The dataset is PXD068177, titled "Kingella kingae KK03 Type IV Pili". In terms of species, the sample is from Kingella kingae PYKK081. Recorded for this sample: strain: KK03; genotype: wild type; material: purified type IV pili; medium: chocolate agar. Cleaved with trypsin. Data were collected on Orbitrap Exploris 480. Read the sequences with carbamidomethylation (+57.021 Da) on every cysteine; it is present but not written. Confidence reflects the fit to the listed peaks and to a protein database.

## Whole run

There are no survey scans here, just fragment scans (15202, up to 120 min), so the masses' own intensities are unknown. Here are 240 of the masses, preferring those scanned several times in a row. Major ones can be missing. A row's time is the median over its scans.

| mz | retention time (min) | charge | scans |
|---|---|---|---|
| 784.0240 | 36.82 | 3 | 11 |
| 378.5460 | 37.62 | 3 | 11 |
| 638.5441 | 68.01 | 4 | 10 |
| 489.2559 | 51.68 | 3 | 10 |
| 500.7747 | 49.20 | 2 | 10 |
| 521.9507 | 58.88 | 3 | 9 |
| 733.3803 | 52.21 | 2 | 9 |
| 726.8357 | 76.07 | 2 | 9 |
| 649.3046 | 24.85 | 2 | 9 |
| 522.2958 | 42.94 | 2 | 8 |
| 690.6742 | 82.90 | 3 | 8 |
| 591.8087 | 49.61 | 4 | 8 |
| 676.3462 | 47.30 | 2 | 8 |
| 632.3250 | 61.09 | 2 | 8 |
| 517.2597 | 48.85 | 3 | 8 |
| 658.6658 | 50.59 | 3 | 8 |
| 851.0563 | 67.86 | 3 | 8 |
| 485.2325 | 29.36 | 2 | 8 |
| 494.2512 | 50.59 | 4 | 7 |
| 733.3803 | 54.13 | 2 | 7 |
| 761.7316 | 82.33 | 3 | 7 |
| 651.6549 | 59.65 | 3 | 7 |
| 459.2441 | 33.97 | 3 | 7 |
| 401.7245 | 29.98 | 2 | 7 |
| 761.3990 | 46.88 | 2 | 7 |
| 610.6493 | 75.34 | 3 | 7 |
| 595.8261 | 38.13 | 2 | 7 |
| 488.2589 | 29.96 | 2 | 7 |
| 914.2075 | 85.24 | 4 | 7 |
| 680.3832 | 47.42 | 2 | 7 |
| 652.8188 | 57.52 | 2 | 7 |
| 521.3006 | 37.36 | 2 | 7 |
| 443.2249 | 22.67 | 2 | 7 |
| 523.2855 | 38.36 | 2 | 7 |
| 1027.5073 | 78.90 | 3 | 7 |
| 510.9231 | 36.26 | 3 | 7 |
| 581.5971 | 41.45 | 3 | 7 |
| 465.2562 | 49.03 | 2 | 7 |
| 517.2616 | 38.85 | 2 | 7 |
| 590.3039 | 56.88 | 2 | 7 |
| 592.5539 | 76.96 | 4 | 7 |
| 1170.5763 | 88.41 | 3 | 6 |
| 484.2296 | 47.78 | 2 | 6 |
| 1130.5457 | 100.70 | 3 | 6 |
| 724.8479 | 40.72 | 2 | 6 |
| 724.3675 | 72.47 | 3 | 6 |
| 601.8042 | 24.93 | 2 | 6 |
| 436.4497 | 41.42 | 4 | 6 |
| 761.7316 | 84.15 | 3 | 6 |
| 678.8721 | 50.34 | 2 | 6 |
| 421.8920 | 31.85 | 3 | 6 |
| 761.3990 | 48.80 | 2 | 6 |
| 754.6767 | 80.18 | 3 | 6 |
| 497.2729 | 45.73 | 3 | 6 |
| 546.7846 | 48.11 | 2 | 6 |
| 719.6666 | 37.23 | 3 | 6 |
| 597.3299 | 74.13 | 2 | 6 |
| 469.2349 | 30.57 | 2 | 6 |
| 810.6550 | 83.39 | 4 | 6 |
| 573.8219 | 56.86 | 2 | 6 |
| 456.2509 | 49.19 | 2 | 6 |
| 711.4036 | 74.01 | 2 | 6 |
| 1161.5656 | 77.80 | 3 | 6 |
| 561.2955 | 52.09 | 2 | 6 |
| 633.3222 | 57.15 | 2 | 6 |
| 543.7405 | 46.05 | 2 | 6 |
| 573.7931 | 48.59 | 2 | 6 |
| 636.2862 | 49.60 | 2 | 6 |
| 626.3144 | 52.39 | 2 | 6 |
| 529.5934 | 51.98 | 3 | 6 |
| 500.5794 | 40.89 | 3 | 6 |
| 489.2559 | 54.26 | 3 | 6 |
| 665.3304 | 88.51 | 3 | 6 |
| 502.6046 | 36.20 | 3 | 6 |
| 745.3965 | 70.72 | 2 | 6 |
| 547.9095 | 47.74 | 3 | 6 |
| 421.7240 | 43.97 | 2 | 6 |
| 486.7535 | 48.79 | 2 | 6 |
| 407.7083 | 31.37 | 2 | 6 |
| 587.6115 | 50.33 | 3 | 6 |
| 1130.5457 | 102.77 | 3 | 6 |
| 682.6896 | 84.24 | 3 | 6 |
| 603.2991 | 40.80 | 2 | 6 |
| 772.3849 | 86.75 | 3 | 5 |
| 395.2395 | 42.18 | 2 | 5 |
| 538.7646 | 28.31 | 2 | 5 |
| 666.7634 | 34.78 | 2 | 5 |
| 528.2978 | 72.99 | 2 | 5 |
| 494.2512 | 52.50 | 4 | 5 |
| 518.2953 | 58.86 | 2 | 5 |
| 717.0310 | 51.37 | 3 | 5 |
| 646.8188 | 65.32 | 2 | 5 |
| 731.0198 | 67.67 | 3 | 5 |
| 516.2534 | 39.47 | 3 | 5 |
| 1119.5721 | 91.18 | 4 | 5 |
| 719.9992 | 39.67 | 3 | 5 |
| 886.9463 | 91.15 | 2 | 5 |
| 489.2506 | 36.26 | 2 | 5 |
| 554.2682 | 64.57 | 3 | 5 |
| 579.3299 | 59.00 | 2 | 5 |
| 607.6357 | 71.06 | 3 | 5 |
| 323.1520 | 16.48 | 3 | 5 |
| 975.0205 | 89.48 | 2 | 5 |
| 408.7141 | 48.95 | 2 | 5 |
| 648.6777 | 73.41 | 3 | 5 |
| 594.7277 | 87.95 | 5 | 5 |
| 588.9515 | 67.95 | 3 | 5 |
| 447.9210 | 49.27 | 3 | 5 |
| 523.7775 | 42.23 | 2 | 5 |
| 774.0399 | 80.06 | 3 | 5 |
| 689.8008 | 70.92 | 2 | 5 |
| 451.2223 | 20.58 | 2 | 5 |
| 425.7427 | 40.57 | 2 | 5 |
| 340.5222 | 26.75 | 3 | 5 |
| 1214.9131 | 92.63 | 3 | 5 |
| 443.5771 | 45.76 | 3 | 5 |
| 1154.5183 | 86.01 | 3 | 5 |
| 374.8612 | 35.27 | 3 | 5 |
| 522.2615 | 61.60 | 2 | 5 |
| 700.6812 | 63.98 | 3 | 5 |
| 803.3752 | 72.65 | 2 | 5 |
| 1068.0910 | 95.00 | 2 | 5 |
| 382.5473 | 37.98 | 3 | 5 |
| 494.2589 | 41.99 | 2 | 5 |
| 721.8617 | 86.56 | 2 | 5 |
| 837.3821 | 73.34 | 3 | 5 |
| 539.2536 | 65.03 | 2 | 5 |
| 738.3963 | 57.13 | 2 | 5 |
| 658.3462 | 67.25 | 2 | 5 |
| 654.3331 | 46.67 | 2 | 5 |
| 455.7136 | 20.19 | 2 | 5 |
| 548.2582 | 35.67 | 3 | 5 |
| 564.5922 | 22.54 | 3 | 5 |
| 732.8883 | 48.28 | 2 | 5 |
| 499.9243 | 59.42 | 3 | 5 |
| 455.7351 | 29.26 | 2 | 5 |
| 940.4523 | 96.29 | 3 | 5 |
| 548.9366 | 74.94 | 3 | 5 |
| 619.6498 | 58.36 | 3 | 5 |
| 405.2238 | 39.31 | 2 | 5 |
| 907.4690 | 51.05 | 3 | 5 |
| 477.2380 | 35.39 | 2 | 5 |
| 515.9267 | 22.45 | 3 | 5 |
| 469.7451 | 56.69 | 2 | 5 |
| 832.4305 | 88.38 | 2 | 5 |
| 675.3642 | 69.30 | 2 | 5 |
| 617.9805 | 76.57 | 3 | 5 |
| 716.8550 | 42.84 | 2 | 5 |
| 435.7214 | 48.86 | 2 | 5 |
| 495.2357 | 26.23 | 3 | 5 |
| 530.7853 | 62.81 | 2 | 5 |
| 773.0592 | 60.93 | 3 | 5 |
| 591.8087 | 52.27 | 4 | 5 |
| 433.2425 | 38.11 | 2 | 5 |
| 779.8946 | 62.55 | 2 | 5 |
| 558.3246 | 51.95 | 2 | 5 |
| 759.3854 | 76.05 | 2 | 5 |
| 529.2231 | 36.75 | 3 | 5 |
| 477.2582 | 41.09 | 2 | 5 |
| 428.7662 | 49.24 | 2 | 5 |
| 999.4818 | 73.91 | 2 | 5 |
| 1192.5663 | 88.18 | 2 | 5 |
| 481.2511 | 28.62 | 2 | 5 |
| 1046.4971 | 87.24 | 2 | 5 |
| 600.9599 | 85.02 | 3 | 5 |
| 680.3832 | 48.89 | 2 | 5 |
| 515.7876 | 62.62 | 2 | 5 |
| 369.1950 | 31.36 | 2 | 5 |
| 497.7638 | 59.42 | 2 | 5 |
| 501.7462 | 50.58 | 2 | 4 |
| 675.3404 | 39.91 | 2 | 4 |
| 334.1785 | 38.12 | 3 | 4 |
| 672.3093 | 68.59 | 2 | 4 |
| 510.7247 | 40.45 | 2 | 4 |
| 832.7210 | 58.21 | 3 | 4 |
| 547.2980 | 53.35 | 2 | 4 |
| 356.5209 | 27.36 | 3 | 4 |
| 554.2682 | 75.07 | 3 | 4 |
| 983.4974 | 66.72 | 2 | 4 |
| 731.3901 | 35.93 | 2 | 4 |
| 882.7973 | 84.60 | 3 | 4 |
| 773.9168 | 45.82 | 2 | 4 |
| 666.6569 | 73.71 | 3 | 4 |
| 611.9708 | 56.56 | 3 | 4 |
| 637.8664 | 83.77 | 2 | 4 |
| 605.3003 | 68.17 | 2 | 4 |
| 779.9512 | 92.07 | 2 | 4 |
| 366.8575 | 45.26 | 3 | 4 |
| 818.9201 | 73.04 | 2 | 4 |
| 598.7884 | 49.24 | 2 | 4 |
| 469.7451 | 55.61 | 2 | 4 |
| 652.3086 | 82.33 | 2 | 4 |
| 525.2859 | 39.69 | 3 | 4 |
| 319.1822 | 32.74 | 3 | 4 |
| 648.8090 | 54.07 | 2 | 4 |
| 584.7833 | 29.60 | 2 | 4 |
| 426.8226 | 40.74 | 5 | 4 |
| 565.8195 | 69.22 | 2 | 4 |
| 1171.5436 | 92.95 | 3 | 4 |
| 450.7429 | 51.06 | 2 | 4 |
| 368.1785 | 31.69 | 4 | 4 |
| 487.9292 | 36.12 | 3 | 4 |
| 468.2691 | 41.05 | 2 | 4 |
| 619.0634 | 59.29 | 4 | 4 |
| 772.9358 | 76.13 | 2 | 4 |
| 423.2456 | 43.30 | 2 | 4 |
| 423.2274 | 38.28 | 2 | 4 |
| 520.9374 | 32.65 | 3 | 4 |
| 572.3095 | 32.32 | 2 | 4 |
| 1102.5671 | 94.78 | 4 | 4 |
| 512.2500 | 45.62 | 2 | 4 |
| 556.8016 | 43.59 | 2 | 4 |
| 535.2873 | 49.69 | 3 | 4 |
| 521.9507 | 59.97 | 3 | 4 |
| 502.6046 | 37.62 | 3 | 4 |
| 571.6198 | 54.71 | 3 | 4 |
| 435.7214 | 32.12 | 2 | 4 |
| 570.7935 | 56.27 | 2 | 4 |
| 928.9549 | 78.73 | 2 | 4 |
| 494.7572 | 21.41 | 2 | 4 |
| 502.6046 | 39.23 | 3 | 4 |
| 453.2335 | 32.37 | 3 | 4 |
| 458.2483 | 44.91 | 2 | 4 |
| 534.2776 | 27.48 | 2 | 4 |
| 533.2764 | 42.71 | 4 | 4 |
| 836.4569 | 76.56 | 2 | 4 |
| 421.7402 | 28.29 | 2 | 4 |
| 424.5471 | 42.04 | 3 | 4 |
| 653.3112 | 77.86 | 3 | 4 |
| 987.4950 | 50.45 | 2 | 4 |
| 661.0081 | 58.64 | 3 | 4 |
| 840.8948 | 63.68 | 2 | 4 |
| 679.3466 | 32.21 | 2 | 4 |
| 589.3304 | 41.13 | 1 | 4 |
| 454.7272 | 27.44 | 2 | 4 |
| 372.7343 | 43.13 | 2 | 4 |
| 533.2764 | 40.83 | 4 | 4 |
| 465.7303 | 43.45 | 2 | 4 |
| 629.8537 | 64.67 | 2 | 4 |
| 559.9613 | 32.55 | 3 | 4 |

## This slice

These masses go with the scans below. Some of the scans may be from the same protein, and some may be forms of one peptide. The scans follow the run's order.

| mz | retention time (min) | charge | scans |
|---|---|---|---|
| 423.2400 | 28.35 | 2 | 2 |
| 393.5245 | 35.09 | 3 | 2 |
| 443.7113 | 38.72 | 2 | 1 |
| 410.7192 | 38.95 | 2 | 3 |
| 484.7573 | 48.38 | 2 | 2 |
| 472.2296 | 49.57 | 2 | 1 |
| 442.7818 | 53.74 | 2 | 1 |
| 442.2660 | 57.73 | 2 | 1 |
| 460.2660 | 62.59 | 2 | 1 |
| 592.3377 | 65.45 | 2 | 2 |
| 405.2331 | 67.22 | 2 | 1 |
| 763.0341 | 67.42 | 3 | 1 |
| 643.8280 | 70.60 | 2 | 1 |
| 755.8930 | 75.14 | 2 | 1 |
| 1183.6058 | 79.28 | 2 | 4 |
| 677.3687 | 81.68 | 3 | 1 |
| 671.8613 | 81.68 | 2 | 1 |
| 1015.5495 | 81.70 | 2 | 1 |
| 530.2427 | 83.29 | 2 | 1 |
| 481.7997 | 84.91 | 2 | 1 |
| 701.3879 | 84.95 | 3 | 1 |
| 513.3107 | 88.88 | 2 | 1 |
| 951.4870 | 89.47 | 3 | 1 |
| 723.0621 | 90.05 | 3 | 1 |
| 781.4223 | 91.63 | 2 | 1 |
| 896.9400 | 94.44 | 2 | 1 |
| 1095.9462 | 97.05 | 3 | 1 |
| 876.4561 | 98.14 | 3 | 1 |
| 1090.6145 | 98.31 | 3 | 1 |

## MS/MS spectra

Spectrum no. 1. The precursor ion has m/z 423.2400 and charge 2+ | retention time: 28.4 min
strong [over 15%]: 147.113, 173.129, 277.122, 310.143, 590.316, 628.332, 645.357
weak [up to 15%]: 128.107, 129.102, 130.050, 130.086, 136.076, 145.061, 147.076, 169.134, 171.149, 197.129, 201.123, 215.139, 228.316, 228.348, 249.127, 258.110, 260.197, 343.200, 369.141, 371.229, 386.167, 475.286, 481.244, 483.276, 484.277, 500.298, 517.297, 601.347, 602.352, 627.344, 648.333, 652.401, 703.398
Match: SIQEQIK
Posterior probability: 90%
Close rivals: -
Assignments: 129.102 [y1-H2O], 130.086 [y1-NH3], 147.113 [y1], 173.129 [a2], 201.123 [b2], 258.110 [int. QE], 260.197 [y2], 371.229 [y3-NH3], 386.167 [int. QEQ], 517.297 [y4], 627.344 [y5-H2O], 628.332 [y5-NH3], 645.357 [y5]

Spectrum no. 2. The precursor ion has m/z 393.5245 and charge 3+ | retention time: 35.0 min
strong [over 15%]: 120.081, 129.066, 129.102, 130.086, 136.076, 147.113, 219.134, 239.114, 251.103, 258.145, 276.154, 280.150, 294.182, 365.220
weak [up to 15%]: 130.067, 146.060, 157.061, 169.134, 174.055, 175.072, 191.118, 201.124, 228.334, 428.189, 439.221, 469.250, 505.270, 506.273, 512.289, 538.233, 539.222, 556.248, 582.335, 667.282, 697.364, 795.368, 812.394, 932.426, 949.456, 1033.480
Match: GATHDGQFAFK
Posterior probability: 99%
Close rivals: -
Assignments: 120.081 [Imm-F], 129.066 [b2], 129.102 [y1-H2O], 130.086 [y1-NH3], 147.113 [y1], 239.114 [int. TH], 294.182 [y2], 365.220 [y3], 512.289 [y4], 539.222 [b6], 667.282 [b7], 697.364 [y6], 795.368 [y7-NH3], 812.394 [y7], 932.426 [y8-NH3], 949.456 [y8], 1033.480 [y9-NH3]

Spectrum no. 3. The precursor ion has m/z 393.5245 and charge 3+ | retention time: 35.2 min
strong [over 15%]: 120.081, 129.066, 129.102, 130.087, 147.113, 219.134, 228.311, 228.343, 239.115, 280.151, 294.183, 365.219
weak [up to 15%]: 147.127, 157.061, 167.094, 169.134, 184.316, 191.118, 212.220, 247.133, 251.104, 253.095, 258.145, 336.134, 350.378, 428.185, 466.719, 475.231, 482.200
Same precursor as scan 2 and at about the same time. Recurring here: scan 2's b2, y1, y2 and y3.
Match: GATHDGQFAFK
Posterior probability: 99%
Close rivals: -
Assignments: 120.081 [Imm-F], 129.066 [b2], 129.102 [y1-H2O], 130.087 [y1-NH3], 147.113 [y1], 239.115 [int. TH], 253.095 [int. HD], 294.183 [y2], 365.219 [y3], 466.719 [y8-NH3 2+], 475.231 [y8 2+], 482.200 [b5]

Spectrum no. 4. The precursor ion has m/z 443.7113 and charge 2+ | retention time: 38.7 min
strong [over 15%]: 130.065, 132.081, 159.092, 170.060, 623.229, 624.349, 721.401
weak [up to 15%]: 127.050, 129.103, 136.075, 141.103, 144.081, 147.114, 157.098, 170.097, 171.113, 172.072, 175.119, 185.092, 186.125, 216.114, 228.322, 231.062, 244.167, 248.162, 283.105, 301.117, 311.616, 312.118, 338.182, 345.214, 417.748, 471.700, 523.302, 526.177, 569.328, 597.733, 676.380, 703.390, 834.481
Match: DDSPDLPK
Posterior probability: 60%
Close rivals: -
Assignments: 129.103 [y1-H2O], 147.114 [y1], 231.062 [b2], 244.167 [y2], 569.328 [y5]

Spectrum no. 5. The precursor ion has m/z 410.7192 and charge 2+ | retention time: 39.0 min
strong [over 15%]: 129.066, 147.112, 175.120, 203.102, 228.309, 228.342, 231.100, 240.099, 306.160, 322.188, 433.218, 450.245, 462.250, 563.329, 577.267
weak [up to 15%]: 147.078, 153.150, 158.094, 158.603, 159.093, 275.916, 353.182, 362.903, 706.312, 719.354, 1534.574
Match: none found

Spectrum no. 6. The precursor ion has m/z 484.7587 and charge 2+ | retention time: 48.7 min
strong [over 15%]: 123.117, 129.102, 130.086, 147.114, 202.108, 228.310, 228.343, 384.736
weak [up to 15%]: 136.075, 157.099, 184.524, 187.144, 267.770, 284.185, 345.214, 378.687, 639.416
Match: no reliable match

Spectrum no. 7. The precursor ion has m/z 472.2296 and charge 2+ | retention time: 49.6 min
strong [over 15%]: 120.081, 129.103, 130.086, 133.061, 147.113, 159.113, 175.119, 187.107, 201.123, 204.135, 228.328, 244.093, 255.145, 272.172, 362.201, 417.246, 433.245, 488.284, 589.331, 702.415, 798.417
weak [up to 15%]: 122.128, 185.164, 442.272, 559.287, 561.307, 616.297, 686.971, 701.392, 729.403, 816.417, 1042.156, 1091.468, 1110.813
Match: no reliable match

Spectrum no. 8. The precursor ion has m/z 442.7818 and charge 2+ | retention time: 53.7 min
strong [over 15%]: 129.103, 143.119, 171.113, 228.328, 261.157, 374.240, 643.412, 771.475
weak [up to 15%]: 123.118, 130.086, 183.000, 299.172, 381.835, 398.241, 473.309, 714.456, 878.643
Match: LGAGLVINK
Posterior probability: 99%
Close rivals: -
Assignments: 129.103 [y1-H2O], 130.086 [y1-NH3], 143.119 [a2], 171.113 [b2], 261.157 [y2], 299.172 [b4], 374.240 [y3], 473.309 [y4], 643.412 [y6], 714.456 [y7], 771.475 [y8]

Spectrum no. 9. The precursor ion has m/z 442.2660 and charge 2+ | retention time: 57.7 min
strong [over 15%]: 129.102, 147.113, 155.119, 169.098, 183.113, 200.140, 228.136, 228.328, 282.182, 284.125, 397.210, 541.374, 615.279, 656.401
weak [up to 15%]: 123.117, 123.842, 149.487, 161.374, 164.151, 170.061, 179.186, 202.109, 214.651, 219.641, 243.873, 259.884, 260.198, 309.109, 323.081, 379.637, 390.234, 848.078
Match: NIDPALLK
Posterior probability: 95%
Close rivals: -
Assignments: 129.102 [y1-H2O], 147.113 [y1], 200.140 [a2], 228.136 [b2], 260.198 [y2], 282.182 [int. PAL], 284.125 [int. DPA], 397.210 [int. IDPA], 541.374 [y5], 656.401 [y6]

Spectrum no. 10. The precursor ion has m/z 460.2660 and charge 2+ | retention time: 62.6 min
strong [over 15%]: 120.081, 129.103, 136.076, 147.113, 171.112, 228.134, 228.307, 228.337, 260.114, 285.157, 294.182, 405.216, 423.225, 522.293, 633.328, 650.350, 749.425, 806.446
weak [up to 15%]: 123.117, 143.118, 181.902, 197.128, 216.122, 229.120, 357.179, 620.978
Match: LGVQVEFK
Posterior probability: 99%
Close rivals: -
Assignments: 120.081 [Imm-F], 129.103 [y1-H2O], 143.118 [a2], 147.113 [y1], 171.112 [b2], 228.134 [int. VQ], 229.120 [int. VE], 285.157 [int. GVQ], 294.182 [y2], 357.179 [int. QVE], 405.216 [y3-H2O], 423.225 [y3], 522.293 [y4], 633.328 [y5-NH3], 650.350 [y5], 749.425 [y6], 806.446 [y7]

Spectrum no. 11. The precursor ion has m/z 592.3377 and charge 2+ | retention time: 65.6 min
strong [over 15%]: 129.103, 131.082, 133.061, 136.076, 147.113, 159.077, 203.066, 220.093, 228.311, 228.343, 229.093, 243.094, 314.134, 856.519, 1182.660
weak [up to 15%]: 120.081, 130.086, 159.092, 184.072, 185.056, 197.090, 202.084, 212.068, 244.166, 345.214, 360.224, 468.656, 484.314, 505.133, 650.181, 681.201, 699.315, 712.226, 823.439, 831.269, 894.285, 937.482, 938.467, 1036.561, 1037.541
Match: NNVGIEVLTPK
Posterior probability: 99%
Close rivals: -
Assignments: 129.103 [y1-H2O], 130.086 [y1-NH3], 147.113 [y1], 212.068 [b2-NH3], 229.093 [b2], 244.166 [y2], 345.214 [y3], 856.519 [y8]

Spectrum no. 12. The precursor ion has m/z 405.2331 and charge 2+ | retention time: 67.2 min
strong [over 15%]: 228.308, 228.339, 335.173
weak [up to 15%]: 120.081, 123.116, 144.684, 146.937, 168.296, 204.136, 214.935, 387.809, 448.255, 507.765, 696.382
Match: ITFLMGK
Posterior probability: 99%
Close rivals: -
Assignments: 120.081 [Imm-F], 204.136 [y2], 335.173 [y3], 448.255 [y4], 696.382 [y6]

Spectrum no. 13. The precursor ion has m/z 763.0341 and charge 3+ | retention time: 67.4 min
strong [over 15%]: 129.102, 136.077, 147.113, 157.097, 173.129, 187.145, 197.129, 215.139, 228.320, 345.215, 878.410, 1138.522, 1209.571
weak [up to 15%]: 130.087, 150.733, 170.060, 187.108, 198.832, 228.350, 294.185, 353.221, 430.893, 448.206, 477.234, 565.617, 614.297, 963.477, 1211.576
Match: GVITVGTEGTYAPYTYHDASGK
Posterior probability: 90%
Close rivals: -
Assignments: 129.102 [a2], 130.087 [y1-NH3], 136.077 [Imm-Y], 147.113 [y1], 157.097 [b2], 187.108 [y2-NH3], 187.145 [int. IT-CO], 197.129 [int. IT-H2O], 215.139 [int. IT], 353.221 [b4-H2O], 477.234 [y5], 614.297 [y6], 878.410 [y8], 1138.522 [y10], 1209.571 [y11]

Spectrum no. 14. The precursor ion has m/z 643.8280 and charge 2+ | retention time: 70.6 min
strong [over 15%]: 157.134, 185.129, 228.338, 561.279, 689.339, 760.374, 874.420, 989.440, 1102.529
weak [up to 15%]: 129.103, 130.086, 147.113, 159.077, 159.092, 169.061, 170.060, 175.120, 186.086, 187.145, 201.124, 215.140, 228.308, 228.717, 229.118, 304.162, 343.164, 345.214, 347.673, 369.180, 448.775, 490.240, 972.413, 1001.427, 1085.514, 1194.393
Match: ALLDNAQAWER
Posterior probability: 99%
Close rivals: -
Assignments: 157.134 [a2], 159.092 [Imm-W], 175.120 [y1], 185.129 [b2], 186.086 [int. NA], 201.124 [int. LD-CO], 229.118 [int. LD], 304.162 [y2], 343.164 [int. LDN], 490.240 [y3], 561.279 [y4], 689.339 [y5], 760.374 [y6], 874.420 [y7], 972.413 [y8-NH3], 989.440 [y8], 1102.529 [y9]

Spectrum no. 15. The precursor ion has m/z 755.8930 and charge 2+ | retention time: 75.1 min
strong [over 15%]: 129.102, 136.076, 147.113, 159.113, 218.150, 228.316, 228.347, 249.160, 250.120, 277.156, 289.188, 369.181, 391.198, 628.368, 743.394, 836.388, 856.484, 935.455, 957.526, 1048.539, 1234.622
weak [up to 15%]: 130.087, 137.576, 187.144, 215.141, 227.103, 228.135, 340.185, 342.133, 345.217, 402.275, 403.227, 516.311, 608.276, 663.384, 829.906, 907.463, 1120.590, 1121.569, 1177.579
Match: YINYTLDPEIAAK
Posterior probability: 99%
Close rivals: -
Assignments: 129.102 [y1-H2O], 130.087 [y1-NH3], 136.076 [Imm-Y], 147.113 [y1], 187.144 [int. TL-CO], 215.141 [int. TL], 218.150 [y2], 227.103 [int. PE], 228.135 [int. IN], 249.160 [a2], 277.156 [b2], 289.188 [y3], 340.185 [int. PEI], 342.133 [int. DPE], 391.198 [b3], 402.275 [y4], 628.368 [y6], 743.394 [y7], 856.484 [y8], 957.526 [y9], 1120.590 [y10]

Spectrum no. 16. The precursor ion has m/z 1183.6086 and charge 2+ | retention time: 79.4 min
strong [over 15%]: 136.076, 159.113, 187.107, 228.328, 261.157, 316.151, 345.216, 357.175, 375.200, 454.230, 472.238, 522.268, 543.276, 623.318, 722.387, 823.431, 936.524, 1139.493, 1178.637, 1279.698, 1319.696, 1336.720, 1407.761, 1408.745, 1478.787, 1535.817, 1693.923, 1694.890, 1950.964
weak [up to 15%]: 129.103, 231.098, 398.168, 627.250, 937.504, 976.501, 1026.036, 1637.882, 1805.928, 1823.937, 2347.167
Match: no confident match

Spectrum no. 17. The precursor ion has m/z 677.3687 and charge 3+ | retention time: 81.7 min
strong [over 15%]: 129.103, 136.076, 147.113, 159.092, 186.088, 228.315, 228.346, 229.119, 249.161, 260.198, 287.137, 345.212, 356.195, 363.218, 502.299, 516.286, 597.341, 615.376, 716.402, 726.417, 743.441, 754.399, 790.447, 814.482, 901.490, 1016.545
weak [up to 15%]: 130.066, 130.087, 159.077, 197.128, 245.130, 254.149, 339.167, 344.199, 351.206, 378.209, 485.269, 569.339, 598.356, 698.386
Match: FPVATVTGQLDSAQINQLK
Posterior probability: 99%
Close rivals: -
Assignments: 129.103 [y1-H2O], 130.087 [y1-NH3], 147.113 [y1], 159.077 [int. TG], 186.088 [int. GQ], 197.128 [int. PV], 229.119 [int. LD], 245.130 [b2], 260.198 [y2], 287.137 [int. TGQ], 344.199 [b3], 356.195 [int. QIN], 485.269 [y4-NH3], 502.299 [y4], 516.286 [b5], 597.341 [b6-H2O], 598.356 [y5-NH3], 615.376 [y5], 698.386 [b7-H2O], 716.402 [b7], 726.417 [y6-NH3], 743.441 [y6], 814.482 [y7], 901.490 [b9], 1016.545 [y9]

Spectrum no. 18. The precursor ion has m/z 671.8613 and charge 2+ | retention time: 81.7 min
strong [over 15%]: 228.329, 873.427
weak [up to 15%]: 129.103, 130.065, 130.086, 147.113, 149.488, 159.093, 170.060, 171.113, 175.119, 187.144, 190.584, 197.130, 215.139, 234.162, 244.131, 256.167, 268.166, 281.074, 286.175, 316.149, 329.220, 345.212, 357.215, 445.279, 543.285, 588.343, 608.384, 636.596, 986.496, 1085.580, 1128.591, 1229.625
Match: ITAAIPYFGYAR
Posterior probability: 99%
Close rivals: -
Assignments: 175.119 [y1], 187.144 [a2], 197.130 [b2-H2O], 215.139 [b2], 244.131 [int. TAA], 256.167 [int. AAI], 268.166 [b3-H2O], 286.175 [b3], 329.220 [a4], 357.215 [b4], 873.427 [y7], 986.496 [y8], 1128.591 [y10], 1229.625 [y11]

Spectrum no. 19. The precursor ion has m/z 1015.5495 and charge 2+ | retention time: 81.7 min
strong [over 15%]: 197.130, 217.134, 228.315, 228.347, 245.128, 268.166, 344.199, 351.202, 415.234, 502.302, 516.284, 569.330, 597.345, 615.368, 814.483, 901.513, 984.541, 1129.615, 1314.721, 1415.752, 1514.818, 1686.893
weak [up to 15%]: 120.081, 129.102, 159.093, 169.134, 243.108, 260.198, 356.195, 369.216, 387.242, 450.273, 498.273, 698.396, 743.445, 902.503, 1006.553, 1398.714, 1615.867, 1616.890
The same neutral mass as scan 17, in a different charge state and at about the same time. Shared peaks include that scan's b2, b3, b5, y2, y4, y6 and y7.
Match: FPVATVTGQLDSAQINQLK
Posterior probability: 99%
Close rivals: -
Assignments: 120.081 [Imm-F], 129.102 [y1-H2O], 169.134 [int. PV-CO], 197.130 [int. PV], 217.134 [a2], 243.108 [int. NQ], 245.128 [b2], 260.198 [y2], 268.166 [int. PVA], 344.199 [b3], 356.195 [int. QIN], 369.216 [int. PVAT], 387.242 [a4], 415.234 [b4], 498.273 [b5-H2O], 502.302 [y4], 516.284 [b5], 569.330 [int. PVATVT], 597.345 [b6-H2O], 698.396 [b7-H2O], 743.445 [y6], 814.483 [y7], 901.513 [y8], 1006.553 [precursor-H2O 2+], 1129.615 [y10], 1314.721 [y12], 1398.714 [b14-NH3], 1415.752 [y13], 1514.818 [y14], 1615.867 [y15], 1686.893 [y16]

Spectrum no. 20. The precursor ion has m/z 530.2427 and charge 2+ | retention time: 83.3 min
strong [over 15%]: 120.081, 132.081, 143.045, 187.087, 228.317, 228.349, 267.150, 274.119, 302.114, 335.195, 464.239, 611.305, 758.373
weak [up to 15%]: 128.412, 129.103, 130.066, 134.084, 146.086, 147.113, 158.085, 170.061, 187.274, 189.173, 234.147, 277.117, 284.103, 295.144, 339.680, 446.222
Match: DWFFETSK
Posterior probability: 99%
Close rivals: -
Assignments: 120.081 [Imm-F], 129.103 [y1-H2O], 147.113 [y1], 234.147 [y2], 267.150 [int. FF-CO], 274.119 [a2], 277.117 [int. FE], 284.103 [b2-H2O], 295.144 [int. FF], 302.114 [b2], 335.195 [y3], 446.222 [y4-H2O], 464.239 [y4], 611.305 [y5], 758.373 [y6]

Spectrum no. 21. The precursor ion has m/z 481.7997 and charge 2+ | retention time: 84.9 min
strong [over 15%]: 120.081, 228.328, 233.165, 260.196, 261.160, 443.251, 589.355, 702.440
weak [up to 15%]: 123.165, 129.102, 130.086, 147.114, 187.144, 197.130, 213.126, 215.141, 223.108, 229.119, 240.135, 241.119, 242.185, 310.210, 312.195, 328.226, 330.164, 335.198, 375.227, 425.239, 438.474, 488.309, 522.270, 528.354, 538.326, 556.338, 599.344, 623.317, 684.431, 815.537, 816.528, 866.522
Match: FILTIDLK
Posterior probability: 99%
Close rivals: -
Assignments: 120.081 [Imm-F], 129.102 [y1-H2O], 130.086 [y1-NH3], 147.114 [y1], 187.144 [int. LT-CO], 197.130 [int. LT-H2O], 215.141 [int. LT], 229.119 [int. ID], 233.165 [a2], 242.185 [y2-H2O], 260.196 [y2], 261.160 [b2], 328.226 [int. ILT], 330.164 [int. TID], 375.227 [y3], 443.251 [int. LTID], 488.309 [y4], 589.355 [y5], 684.431 [y6-H2O], 702.440 [y6], 815.537 [y7]

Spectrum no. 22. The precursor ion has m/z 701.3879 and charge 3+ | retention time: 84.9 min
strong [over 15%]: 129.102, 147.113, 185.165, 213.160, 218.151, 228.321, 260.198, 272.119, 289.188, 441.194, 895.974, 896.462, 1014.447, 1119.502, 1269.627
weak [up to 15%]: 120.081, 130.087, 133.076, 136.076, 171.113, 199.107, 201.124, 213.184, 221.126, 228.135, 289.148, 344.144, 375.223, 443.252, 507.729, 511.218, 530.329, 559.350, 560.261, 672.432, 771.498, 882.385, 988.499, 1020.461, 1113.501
Match: VLVPDIGGHNDVDVIAVEIK
Posterior probability: 90%
Close rivals: -
Assignments: 129.102 [y1-H2O], 130.087 [y1-NH3], 147.113 [y1], 185.165 [a2], 213.160 [b2], 228.135 [int. IGG], 260.198 [y2], 559.350 [y5], 672.432 [y6], 771.498 [y7], 895.974 [y17 2+]

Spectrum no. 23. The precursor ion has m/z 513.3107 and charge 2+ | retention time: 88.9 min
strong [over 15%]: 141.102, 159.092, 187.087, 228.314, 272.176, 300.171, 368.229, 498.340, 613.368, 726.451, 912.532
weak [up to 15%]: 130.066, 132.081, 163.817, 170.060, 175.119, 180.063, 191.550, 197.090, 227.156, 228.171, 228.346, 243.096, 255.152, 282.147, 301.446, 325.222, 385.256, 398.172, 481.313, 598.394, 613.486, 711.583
Match: LWIDLPIR
Posterior probability: 99%
Close rivals: -
Assignments: 159.092 [Imm-W], 175.119 [y1], 272.176 [a2], 300.171 [b2], 368.229 [y3-NH3], 385.256 [y3], 481.313 [y4-NH3], 498.340 [y4], 613.368 [y5], 726.451 [y6], 912.532 [y7]

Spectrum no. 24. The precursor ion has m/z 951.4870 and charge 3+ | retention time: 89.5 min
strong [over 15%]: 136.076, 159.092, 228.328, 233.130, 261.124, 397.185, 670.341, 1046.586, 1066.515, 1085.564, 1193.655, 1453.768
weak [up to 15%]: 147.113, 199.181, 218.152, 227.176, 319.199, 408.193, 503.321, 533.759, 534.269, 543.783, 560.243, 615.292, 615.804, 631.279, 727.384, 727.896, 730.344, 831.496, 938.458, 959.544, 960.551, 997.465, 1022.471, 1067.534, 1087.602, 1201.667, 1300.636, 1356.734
Match: LLEQADPGNQYAVPYFSGANTLAITAK
Posterior probability: 99%
Close rivals: -
Assignments: 136.076 [Imm-Y], 147.113 [y1], 199.181 [a2], 218.152 [y2], 227.176 [b2], 233.130 [int. PY-CO], 261.124 [int. PY], 319.199 [y3], 397.185 [int. PGNQ], 408.193 [int. PYF], 503.321 [y5], 560.243 [int. PGNQY], 670.341 [b6], 727.384 [y14 2+], 831.496 [y8], 938.458 [b9], 959.544 [y10], 960.551 [y10 iso1], 1046.586 [y11], 1066.515 [b10], 1193.655 [y12], 1300.636 [b12], 1356.734 [y13], 1453.768 [y14]

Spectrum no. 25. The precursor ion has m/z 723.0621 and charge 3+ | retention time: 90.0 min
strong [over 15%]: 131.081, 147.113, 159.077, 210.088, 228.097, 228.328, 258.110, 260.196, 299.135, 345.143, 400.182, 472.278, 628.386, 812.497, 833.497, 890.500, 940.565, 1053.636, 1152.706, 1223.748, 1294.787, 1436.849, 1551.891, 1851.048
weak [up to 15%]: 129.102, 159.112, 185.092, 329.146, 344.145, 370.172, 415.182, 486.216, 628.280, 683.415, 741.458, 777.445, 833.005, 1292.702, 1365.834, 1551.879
Match: GTSAADIDAAAAVLQAIRPDIK
Posterior probability: 99%
Close rivals: -
Assignments: 129.102 [y1-H2O], 131.081 [a2], 147.113 [y1], 159.077 [b2], 228.097 [b3-H2O], 258.110 [int. AAD], 260.196 [y2], 299.135 [b4-H2O], 329.146 [int. DAAA], 344.145 [int. DID], 345.143 [int. SAAD], 370.172 [b5-H2O], 415.182 [int. ADID], 472.278 [y4], 628.386 [y5], 683.415 [y13 2+], 741.458 [y6], 812.497 [y7], 890.500 [y17 2+], 940.565 [y8], 1053.636 [y9], 1152.706 [y10], 1223.748 [y11], 1294.787 [y12], 1365.834 [y13], 1436.849 [y14], 1551.891 [y15], 1851.048 [y18]

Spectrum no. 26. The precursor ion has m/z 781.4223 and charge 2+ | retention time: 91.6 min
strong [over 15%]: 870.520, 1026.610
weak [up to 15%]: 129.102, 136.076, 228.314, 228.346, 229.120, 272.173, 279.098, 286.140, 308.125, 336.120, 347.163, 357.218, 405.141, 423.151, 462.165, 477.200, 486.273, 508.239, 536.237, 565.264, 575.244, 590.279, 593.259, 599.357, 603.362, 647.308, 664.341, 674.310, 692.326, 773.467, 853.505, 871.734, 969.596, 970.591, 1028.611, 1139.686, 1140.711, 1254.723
Match: SGYDLGVPGIAFLPR
Posterior probability: 99%
Close rivals: -
Assignments: 136.076 [Imm-Y], 229.120 [int. DL], 272.173 [y2], 279.098 [int. YD], 286.140 [int. DLG], 308.125 [b3], 336.120 [int. GYD], 405.141 [b4-H2O], 423.151 [b4], 486.273 [int. PGIAF], 508.239 [a5], 536.237 [b5], 565.264 [a6], 575.244 [b6-H2O], 593.259 [b6], 599.357 [int. PGIAFL], 603.362 [y5], 674.310 [b7-H2O], 692.326 [b7], 773.467 [y7], 870.520 [y8], 969.596 [y9], 970.591 [y9 iso1], 1026.610 [y10], 1139.686 [y11], 1254.723 [y12]

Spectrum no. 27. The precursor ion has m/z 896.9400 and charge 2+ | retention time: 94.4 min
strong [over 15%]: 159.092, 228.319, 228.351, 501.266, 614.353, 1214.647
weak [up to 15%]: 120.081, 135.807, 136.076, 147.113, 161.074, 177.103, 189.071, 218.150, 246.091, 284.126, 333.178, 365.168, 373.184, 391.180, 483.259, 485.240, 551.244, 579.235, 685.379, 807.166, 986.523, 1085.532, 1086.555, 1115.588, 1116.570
Match: GMGFWVESWVIPADAK
Posterior probability: 99%
Close rivals: -
Assignments: 120.081 [Imm-F], 147.113 [y1], 159.092 [Imm-W], 161.074 [a2], 189.071 [b2], 218.150 [y2], 246.091 [b3], 284.126 [int. PAD], 333.178 [y3], 391.180 [int. GFW], 483.259 [y5-H2O], 501.266 [y5], 551.244 [a5], 579.235 [b5], 614.353 [y6], 986.523 [y9], 1115.588 [y10], 1214.647 [y11]

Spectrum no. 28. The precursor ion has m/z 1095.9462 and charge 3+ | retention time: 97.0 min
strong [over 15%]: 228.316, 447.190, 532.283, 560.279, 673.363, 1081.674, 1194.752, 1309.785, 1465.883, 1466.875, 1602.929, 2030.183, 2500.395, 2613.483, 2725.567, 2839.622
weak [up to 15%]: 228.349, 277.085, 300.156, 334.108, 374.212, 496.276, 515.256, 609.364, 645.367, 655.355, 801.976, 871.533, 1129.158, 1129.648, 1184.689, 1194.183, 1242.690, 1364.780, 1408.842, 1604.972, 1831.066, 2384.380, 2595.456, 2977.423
Match: LGEM[Oxidation]LLLDQNLSLNLHGVDIPIQAALLISR
Posterior probability: 90%
Close rivals: -
Assignments: 277.085 [int. EM[Oxidation]], 300.156 [b3], 334.108 [int. GEM[Oxidation]], 374.212 [int. M[Oxidation]LL], 447.190 [b4], 496.276 [b5-CH4SO], 532.283 [a5], 560.279 [b5], 609.364 [b6-CH4SO], 645.367 [a6], 655.355 [b6-H2O], 673.363 [b6], 801.976 [y15 2+], 871.533 [y8], 1081.674 [y10], 1129.158 [y21 2+], 1184.689 [y22-NH3 2+], 1194.752 [y11], 1309.785 [y12], 1408.842 [y13], 1465.883 [y14], 1466.875 [y14 iso1], 1602.929 [y15], 2030.183 [y19], 2500.395 [y23], 2595.456 [y24-H2O], 2613.483 [y24], 2839.622 [y26]

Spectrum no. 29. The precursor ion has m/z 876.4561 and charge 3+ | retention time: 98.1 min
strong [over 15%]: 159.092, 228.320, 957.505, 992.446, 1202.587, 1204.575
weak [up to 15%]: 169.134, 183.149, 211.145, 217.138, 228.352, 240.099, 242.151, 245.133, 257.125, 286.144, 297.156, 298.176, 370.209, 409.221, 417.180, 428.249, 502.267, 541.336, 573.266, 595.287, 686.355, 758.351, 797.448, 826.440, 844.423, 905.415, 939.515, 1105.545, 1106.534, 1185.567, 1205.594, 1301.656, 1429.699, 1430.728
Match: LMDGIGVSAIIQQVPISFYGEFSR
Posterior probability: 99%
Close rivals: -
Assignments: 183.149 [int. PI-CO], 211.145 [int. PI], 217.138 [a2], 242.151 [int. IQ], 245.133 [b2], 257.125 [int. QQ], 298.176 [int. PIS], 370.209 [int. IQQ], 409.221 [y3], 417.180 [b4], 595.287 [y5], 686.355 [b7], 758.351 [y6], 844.423 [b9], 905.415 [y7], 957.505 [b10], 992.446 [y8], 1105.545 [y9], 1185.567 [y10-NH3], 1202.587 [y10], 1301.656 [y11], 1429.699 [y12]

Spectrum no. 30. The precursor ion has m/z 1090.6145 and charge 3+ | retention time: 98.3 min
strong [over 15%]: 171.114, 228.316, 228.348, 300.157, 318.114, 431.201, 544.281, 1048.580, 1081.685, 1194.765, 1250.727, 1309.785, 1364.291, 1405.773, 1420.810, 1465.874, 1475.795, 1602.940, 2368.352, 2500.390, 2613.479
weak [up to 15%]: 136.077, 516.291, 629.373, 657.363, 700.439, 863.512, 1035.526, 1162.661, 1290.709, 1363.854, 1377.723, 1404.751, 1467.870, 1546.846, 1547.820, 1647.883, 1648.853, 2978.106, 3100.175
Against scan 28, this peptide measures about 16.00 Da lighter. The peaks in common include scan 28's b3, y10, y11, y12, y14, y15, y23 and y24. Shifted by that mass: that scan's b4 to 431.201, b5 to 544.281, b6 to 657.363.
Match: LGEMLLLDQNLSLNLHGVDIPIQAALLISR
Posterior probability: 90%
Close rivals: -
Assignments: 171.114 [b2], 300.157 [b3], 318.114 [int. GEM], 431.201 [b4], 544.281 [b5], 629.373 [a6], 657.363 [b6], 1081.685 [y10], 1194.765 [y11], 1290.709 [b24-H2O 2+], 1309.785 [y12], 1465.874 [y14], 1602.940 [y15], 2368.352 [y22-NH3], 2500.390 [y23], 2613.479 [y24]

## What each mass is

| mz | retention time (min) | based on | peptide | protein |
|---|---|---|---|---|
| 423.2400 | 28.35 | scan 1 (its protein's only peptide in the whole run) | SIQEQIK | grxD (rests on one peptide) |
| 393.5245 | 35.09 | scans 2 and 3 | GATHDGQFAFK | Tfp pilus assembly protein PilE (A0AAX2J342) |
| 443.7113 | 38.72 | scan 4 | DDSPDLPK (uncertain) | ALB of Bos taurus, a contaminant, if the peptide is right |
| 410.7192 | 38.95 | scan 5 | unknown | - |
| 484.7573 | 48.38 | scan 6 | unknown | - |
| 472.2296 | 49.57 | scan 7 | unknown | - |
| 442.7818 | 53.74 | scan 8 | LGAGLVINK | Probable amino-acid ABC transporter-binding protein HI_1080 (A0AAX2J3S0) |
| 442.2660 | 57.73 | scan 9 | NIDPALLK | Putrescine-binding periplasmic protein (A0AAX2J4J5) |
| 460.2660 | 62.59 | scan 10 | LGVQVEFK | Probable amino-acid ABC transporter-binding protein HI_1080 (A0AAX2J3S0) |
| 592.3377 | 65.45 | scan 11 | NNVGIEVLTPK | Putrescine-binding periplasmic protein (A0AAX2J4J5) |
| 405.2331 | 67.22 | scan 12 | ITFLMGK | YceI-like domain (A0AAX2J1R8) |
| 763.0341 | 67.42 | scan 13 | GVITVGTEGTYAPYTYHDASGK | a variant or close relative of Probable amino-acid ABC transporter-binding protein HI_1080 (A0AAX2J3S0) |
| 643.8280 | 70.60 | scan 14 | ALLDNAQAWER | Tfp pilus assembly protein PilE (A0AAX2J342) |
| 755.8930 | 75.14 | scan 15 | YINYTLDPEIAAK | Putrescine-binding periplasmic protein (A0AAX2J4J5) |
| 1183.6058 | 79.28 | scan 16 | unknown | - |
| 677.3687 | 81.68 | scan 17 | FPVATVTGQLDSAQINQLK | YceI-like domain (A0AAX2J1R8) |
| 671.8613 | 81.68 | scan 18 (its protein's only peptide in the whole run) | ITAAIPYFGYAR | prs (rests on one peptide) |
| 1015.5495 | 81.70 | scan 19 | FPVATVTGQLDSAQINQLK | YceI-like domain (A0AAX2J1R8) |
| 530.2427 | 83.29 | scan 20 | DWFFETSK | YceI-like domain (A0AAX2J1R8) |
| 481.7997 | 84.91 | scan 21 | FILTIDLK | YceI-like domain (A0AAX2J1R8) |
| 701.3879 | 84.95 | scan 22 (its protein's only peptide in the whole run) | VLVPDIGGHNDVDVIAVEIK | aceF (rests on one peptide) |
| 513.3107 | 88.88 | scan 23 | LWIDLPIR | Tfp pilus assembly protein PilE (A0AAX2J342) |
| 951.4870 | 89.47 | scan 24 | LLEQADPGNQYAVPYFSGANTLAITAK | Putrescine-binding periplasmic protein (A0AAX2J4J5) |
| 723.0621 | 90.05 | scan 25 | GTSAADIDAAAAVLQAIRPDIK | Putrescine-binding periplasmic protein (A0AAX2J4J5) |
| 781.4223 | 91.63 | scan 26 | SGYDLGVPGIAFLPR | Putrescine-binding periplasmic protein (A0AAX2J4J5) |
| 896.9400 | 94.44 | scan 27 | GMGFWVESWVIPADAK | Putrescine-binding periplasmic protein (A0AAX2J4J5) |
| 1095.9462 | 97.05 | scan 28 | LGEM[Oxidation]LLLDQNLSLNLHGVDIPIQAALLISR | YceI-like domain (A0AAX2J1R8) |
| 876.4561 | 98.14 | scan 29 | LMDGIGVSAIIQQVPISFYGEFSR | YceI-like domain (A0AAX2J1R8) |
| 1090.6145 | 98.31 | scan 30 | LGEMLLLDQNLSLNLHGVDIPIQAALLISR | YceI-like domain (A0AAX2J1R8) |

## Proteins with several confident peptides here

- Scans 2, 3, 14 and 23: 3 peptides of Tfp pilus assembly protein PilE (NCTC10529_00976, A0AAX2J342). These scans cover residues 36-46, 60-67 and 82-92 of its 143 residues.
- Scans 8, 10 and 13: 3 peptides of Probable amino-acid ABC transporter-binding protein HI_1080 (NCTC10529_01305, A0AAX2J3S0) or of its close relatives.
- Scans 9, 11, 15, 24, 25, 26 and 27: 7 peptides of Putrescine-binding periplasmic protein (potF_2, A0AAX2J4J5). These scans cover residues 97-111, 131-165, 219-240, 277-303 and 311-323 of its 386 residues.
- Scans 12, 17, 19, 20, 21, 28, 29 and 30: 6 peptides of YceI-like domain (NCTC10529_00269, A0AAX2J1R8). These scans cover residues 55-61, 88-95, 110-166 and 196-219 of its 221 residues.